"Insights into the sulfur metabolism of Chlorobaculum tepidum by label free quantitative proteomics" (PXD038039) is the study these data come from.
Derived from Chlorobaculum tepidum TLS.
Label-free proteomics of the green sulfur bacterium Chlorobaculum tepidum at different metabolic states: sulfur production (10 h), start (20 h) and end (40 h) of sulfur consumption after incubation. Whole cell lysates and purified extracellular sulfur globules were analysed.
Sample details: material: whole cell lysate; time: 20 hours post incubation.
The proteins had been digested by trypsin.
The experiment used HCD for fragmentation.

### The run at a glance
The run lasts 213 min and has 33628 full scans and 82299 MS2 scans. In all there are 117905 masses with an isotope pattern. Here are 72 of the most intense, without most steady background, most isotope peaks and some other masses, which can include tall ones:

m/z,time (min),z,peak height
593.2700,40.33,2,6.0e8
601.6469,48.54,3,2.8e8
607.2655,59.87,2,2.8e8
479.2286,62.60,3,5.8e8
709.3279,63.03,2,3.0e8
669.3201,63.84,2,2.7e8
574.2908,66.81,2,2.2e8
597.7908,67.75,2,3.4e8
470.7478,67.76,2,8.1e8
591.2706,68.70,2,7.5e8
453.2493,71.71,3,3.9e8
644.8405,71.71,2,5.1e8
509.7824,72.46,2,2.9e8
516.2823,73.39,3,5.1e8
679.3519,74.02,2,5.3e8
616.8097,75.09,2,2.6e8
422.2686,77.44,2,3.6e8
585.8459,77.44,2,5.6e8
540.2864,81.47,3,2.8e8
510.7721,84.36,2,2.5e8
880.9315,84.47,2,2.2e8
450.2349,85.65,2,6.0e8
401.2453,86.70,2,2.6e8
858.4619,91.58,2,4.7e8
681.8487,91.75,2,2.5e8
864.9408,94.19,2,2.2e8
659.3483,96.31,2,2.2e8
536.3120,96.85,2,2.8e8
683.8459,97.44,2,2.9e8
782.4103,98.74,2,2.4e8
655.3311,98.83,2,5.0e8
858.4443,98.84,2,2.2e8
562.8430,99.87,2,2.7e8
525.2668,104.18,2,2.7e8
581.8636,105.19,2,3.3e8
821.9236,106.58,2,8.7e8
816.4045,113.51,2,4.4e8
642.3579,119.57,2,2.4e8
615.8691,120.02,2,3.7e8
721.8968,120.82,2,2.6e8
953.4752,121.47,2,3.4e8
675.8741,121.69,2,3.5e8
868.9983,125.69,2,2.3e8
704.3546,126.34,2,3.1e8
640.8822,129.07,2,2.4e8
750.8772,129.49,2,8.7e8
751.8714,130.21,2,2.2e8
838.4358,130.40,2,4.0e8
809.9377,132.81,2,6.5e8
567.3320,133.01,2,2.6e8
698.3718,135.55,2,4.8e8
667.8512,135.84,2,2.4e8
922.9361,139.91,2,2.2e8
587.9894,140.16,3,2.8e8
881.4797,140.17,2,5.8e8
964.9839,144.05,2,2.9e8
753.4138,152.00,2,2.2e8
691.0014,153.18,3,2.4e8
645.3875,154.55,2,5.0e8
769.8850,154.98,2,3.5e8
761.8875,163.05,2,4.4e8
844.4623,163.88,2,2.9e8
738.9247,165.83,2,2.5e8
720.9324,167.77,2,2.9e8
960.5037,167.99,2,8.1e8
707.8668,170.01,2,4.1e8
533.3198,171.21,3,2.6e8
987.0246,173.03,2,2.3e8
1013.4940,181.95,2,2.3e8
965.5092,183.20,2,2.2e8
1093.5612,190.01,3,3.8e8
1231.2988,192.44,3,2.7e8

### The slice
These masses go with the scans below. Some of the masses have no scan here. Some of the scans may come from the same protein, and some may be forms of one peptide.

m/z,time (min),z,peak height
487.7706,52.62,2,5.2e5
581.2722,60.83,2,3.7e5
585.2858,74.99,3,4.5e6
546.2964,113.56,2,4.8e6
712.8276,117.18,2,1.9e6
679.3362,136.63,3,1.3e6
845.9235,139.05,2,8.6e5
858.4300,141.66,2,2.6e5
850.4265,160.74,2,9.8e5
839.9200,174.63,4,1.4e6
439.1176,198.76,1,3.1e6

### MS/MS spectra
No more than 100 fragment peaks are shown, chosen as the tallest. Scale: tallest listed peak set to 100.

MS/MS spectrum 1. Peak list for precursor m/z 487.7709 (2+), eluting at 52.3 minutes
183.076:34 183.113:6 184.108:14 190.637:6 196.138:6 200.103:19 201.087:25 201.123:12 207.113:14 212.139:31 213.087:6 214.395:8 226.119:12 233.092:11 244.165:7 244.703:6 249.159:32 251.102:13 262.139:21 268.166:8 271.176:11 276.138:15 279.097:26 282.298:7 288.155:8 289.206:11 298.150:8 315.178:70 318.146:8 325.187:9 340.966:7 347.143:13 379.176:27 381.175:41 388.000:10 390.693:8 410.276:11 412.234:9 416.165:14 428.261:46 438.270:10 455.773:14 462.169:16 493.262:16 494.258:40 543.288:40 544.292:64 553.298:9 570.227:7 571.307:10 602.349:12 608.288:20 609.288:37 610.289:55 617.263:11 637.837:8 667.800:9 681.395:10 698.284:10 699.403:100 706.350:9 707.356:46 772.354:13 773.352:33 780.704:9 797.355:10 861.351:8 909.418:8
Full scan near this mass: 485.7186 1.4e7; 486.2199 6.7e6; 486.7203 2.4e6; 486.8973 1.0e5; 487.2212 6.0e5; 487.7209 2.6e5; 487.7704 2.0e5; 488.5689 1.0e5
Ions assigned: {"y2 +DK": 262.139, "y6": 602.349, "y7 +P": 699.403, "b2 +M(+15.99)K": 276.138, "y7-H2O": 681.395, "b2-CH4SO": 212.139, "p-CH4SO^2": 455.773}
Possible identities:
1) M(+15.99)KPGLGIDK, 99%

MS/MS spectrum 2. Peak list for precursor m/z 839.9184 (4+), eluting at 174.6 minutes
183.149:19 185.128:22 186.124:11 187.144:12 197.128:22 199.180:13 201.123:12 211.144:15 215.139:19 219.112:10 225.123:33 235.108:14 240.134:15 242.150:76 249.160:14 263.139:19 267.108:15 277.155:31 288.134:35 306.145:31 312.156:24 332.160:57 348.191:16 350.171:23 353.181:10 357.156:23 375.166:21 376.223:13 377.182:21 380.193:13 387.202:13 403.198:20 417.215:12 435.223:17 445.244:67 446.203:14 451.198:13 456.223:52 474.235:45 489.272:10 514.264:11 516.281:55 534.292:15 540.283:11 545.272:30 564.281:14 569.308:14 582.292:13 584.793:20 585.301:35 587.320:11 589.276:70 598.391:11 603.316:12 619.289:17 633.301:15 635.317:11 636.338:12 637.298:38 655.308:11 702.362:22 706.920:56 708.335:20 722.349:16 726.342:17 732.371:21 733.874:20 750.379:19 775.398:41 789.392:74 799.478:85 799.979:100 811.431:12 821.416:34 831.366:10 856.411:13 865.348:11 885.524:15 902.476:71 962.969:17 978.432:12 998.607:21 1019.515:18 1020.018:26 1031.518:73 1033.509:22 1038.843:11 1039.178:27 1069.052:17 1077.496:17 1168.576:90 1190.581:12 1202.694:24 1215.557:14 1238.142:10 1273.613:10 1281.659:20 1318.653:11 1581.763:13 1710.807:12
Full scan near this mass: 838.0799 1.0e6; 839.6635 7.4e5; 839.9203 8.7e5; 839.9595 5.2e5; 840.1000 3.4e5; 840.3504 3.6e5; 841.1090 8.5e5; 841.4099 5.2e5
Ions assigned: {"y5": 589.276, "y6 +L": 702.362, "y7 +S": 789.392, "y8 +L": 902.476, "y9 +E": 1031.518, "y10 +H": 1168.576, "y10^2": 584.793, "y11 +I": 1281.659, "y13^2 +GQ": 733.874, "y14 +D": 1581.763, "y15 +E": 1710.807, "y17^2 +TL": 962.969, "y18^2 +L": 1019.515, "y19^2 +V": 1069.052, "y27^3": 1038.843, "b2 +IQ": 242.150, "b11": 1318.653, "b2-NH3": 225.123, "int(IHE)": 380.193, "y18^2 isotope": 1020.018, "y27^3 isotope": 1039.178}
Possible identities:
1) IQFSQDYSHLVLTLEDGQIHELSLPAMDR via the M+1 peak, 85%
2) IQFSQ(+0.98)DYSHLVLTLEDGQIHELSLPAMDR, 15%
A deamidated peptide is hard to tell from a heavier isotope of the unmodified one.

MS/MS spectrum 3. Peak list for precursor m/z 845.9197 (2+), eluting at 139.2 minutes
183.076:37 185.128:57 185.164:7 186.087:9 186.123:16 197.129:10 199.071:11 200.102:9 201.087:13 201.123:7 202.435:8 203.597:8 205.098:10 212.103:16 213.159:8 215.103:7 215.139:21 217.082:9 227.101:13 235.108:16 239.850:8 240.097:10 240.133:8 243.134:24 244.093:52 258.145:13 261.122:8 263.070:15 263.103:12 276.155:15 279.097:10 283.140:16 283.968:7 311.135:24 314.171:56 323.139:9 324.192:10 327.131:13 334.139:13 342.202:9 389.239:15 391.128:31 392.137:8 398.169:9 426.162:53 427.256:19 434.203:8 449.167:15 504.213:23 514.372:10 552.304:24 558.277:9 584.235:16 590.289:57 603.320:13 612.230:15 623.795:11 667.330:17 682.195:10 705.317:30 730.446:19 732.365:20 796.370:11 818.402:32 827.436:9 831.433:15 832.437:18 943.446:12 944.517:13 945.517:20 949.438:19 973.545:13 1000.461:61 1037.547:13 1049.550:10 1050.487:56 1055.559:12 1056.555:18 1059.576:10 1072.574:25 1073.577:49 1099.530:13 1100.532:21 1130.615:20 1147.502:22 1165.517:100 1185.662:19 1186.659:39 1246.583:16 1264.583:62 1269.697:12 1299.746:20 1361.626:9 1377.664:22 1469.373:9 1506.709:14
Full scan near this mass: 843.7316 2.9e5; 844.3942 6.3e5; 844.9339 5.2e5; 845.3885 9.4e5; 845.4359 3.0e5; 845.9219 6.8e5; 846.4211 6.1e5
Ions assigned: {"y5": 590.289, "y6 +D": 705.317, "y7 +I": 818.402, "y8 +M": 949.438, "y9 +T": 1050.487, "y10 +D": 1165.517, "y11 +V": 1264.583, "y12 +L": 1377.664, "y13 +E": 1506.709, "b2 +AI": 185.128, "b3 +E": 314.171, "b4 +L": 427.256, "y10-H2O": 1147.502, "y11-H2O": 1246.583, "y11-H2O^2": 623.795, "int(ELV-H2O)": 324.192, "int(ELV)": 342.202}
Possible identities:
1) AIELVDTMIDNATER, 99%
Probably mixed in: EAGADFVGFEDYIEK/2 at m/z 845.38, with b2 201.087, y2 276.155, y3 389.239, y4 552.304, y5 667.330, y6 796.370, y7 943.446, y8 1000.461, y9 1099.530, y11 1361.626

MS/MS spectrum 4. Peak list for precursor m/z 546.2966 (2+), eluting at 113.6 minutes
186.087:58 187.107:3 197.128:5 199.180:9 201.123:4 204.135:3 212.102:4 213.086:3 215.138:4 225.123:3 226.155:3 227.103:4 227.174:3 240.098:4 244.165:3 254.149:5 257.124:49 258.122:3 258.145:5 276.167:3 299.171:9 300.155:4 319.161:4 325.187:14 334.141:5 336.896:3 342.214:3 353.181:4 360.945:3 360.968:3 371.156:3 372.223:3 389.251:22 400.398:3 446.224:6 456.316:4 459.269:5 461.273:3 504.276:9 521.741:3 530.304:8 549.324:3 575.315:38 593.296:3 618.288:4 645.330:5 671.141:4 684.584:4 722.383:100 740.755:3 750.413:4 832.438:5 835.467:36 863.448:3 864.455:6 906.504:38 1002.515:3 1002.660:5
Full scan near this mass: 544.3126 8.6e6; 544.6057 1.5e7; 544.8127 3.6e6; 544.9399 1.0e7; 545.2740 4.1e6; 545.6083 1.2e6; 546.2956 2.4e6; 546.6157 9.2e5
Ions assigned: {"y2 +TR": 276.167, "y3 +I": 389.251, "y4 +D": 504.276, "y5 +A": 575.315, "y6 +F": 722.383, "y7 +L": 835.467, "y8 +A": 906.504, "b2 +AN": 186.087, "b3 +A": 257.124, "y3-NH3": 372.223, "b3-NH3": 240.098, "b4-NH3": 353.181, "int(IT-H2O)": 197.128, "int(IT)": 215.138, "int(NAL)": 299.171, "int(ADI)": 300.155, "int(FAD)": 334.141}
Possible identities:
1) ANALFADITR, 99%

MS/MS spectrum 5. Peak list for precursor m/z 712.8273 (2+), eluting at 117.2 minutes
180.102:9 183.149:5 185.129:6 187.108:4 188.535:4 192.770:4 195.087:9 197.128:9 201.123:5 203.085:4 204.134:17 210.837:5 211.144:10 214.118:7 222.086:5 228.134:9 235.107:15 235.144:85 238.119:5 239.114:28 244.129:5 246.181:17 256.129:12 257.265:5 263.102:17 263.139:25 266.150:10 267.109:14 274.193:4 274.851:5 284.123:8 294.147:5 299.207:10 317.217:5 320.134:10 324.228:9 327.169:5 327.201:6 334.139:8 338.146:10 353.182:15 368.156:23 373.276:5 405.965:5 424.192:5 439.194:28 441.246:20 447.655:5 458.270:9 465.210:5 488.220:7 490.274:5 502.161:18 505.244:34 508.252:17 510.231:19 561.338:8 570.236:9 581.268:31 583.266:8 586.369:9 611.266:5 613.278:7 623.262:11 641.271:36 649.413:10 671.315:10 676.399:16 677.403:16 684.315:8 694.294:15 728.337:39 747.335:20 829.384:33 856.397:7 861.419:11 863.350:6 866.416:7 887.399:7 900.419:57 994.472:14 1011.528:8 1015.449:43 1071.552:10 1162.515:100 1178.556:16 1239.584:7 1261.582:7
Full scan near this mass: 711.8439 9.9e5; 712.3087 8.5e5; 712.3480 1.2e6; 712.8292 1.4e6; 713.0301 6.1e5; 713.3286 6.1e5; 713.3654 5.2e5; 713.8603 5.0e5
Ions assigned: {"y4": 508.252, "y5 +Y": 671.315, "y6 +G": 728.337, "y7 +T": 829.384, "y8 +A": 900.419, "y9 +D": 1015.449, "y10 +F": 1162.515, "y11 +V": 1261.582, "b2 +YV": 263.139, "a2": 235.144, "int(FDA)": 334.139}
Possible identities:
1) YVFDATGYGFER, 99%

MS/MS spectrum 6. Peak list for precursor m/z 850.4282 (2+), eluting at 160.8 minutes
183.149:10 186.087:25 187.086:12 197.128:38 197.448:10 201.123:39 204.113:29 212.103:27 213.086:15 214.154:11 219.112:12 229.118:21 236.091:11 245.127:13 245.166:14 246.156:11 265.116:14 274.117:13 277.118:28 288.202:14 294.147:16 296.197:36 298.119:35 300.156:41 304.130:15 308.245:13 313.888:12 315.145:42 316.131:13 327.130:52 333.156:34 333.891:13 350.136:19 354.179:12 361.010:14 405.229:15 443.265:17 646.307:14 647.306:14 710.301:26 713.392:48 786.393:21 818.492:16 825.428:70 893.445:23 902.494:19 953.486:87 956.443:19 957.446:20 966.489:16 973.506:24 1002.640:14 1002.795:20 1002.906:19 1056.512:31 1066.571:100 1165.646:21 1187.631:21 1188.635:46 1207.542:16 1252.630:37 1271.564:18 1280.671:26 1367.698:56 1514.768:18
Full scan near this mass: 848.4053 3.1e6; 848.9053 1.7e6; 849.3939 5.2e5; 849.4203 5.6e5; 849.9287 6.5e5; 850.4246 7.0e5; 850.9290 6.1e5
Ions assigned: {"y3 +MVR": 405.229, "y7": 825.428, "y8 +Q": 953.486, "y9 +I": 1066.571, "y10 +V": 1165.646, "y11 +D": 1280.671, "y12 +S": 1367.698, "y13 +F": 1514.768, "b2 +NA": 186.087, "b3 +F": 333.156, "b3-H2O": 315.145, "b3-NH3": 316.131, "int(FSD)": 350.136}
Possible identities:
1) NAFSDVIQGYSIMVR, 99%

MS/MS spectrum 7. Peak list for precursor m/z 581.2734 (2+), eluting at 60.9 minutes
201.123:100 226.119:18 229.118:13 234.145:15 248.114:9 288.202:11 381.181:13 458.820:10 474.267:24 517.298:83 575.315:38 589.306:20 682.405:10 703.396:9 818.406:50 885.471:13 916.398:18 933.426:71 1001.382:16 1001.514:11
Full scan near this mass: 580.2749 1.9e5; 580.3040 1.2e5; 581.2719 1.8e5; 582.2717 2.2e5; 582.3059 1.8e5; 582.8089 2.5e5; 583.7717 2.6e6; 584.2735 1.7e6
Ions assigned: {"y2 +LR": 288.202, "y4 +GE": 474.267, "y5 +T": 575.315, "y7 +NE": 818.406, "y8 +D": 933.426, "b2 +DI": 229.118, "y8-NH3": 916.398, "a2": 201.123}
Possible identities:
1) DIDNETGELR, 99%

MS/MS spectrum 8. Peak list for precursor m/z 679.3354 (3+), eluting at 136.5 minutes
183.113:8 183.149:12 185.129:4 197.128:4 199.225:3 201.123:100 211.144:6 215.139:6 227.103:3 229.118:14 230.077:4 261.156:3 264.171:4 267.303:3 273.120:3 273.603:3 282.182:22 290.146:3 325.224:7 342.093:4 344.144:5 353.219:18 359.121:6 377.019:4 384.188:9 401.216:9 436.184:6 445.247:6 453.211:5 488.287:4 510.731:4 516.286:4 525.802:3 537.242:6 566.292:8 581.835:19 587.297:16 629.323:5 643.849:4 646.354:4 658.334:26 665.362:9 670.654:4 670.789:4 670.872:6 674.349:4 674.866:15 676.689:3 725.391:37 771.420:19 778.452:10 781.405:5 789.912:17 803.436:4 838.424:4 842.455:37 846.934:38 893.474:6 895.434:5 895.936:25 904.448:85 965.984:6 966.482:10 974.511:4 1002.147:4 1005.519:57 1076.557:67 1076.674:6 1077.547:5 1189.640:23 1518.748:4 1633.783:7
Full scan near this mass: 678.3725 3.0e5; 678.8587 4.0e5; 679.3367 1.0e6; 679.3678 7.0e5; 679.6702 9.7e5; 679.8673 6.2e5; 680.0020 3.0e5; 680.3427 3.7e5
Ions assigned: {"y2 +DR": 290.146, "y3 +Y": 453.211, "y4 +L": 566.292, "y5 +V": 665.362, "y6 +I": 778.452, "y7 +D": 893.474, "y9^2 +LR": 581.835, "y10^2 +E": 646.354, "y11^2 +G": 674.866, "y12^2 +T": 725.391, "y13^2 +E": 789.912, "y14^2 +N": 846.934, "y15^2 +D": 904.448, "b2 +DI": 229.118, "b3 +D": 344.144, "y2-NH3": 273.120, "y3-NH3": 436.184, "y8-H2O^2": 516.286, "y13-NH3^2": 781.405, "y14-NH3^2": 838.424, "y15-H2O^2": 895.434, "y15-NH3^2": 895.936, "a2": 201.123, "int(DN)": 230.077, "int(DNE)": 359.121}
Possible identities:
1) DIDNETGELRDIVLYDR, 99%
Probably mixed in: APIAYALAWPER/2 at m/z 679.37, with b3 282.182, b4 353.219, y3 401.216, y4 587.297, y5 658.334, y6 771.420, y7 842.455, y8 1005.519, y9 1076.557, y10 1189.640

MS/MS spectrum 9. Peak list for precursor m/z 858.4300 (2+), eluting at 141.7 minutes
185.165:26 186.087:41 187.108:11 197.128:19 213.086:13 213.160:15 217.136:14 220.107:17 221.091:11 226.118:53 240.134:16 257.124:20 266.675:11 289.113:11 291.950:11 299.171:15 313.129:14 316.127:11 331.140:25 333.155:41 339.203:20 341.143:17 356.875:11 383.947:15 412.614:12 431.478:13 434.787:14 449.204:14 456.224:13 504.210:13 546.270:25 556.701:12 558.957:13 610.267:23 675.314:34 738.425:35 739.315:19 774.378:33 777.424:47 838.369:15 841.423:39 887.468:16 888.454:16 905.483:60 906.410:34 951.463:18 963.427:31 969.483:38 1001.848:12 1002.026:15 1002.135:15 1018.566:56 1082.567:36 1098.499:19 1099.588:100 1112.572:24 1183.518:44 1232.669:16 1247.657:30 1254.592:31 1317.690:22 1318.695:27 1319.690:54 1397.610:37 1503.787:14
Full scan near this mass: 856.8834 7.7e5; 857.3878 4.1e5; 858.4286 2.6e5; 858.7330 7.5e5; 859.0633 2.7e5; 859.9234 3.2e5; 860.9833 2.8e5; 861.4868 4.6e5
Against scan 6, this peptide measures about 16.00 Da heavier. Shared peaks include that scan's b2 and b3. Shifted by that mass: that scan's y7 to 841.423, y8 to 969.483, y9 to 1082.567.
Ions assigned: {"y7": 841.423, "y8 +Q": 969.483, "y9 +I": 1082.567, "b2 +NA": 186.087, "b3 +F": 333.155, "y7-CH4SO": 777.424, "y8-CH4SO": 905.483, "y8-H2O": 951.463, "y9-CH4SO": 1018.566, "y11-CH4SO": 1232.669, "y12-CH4SO": 1319.690, "b3-NH3": 316.127}
Possible identities:
1) NAFSDVIQGYSIM(+15.99)VR, 90%
Probably mixed in: WRDGYIDGYGVDPQLVEGM(+15.99)AGMK/3 at m/z 858.39, with y6 610.267, y7 739.315, b7 906.410, b8 963.427, b10 1183.518, b12 1397.610

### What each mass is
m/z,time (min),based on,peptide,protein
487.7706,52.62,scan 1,M(+15.99)KPGLGIDK,"Membrane protein, putative (Q8KEE9)"
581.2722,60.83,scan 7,DIDNETGELR,"Membrane protein, putative (Q8KEE9)"
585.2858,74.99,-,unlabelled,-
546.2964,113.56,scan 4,ANALFADITR,"Membrane protein, putative (Q8KEE9)"
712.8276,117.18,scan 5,YVFDATGYGFER,"Membrane protein, putative (Q8KEE9)"
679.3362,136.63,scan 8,DIDNETGELRDIVLYDR,"Membrane protein, putative (Q8KEE9)"
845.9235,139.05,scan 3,AIELVDTMIDNATER,"Membrane protein, putative (Q8KEE9)"
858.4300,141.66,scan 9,NAFSDVIQGYSIM(+15.99)VR,"Membrane protein, putative (Q8KEE9)"
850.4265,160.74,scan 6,NAFSDVIQGYSIMVR,"Membrane protein, putative (Q8KEE9)"
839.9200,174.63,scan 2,IQFSQDYSHLVLTLEDGQIHELSLPAMDR via the M+1 peak,"Membrane protein, putative (Q8KEE9)"
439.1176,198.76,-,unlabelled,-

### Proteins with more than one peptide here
- Scans 1, 2, 3, 4, 5, 6, 7, 8 and 9: 8 peptides of Membrane protein, putative (CT0740, Q8KEE9). These scans cover residues 139-189, 205-233, 244-255 and 328-342 of its 452 residues.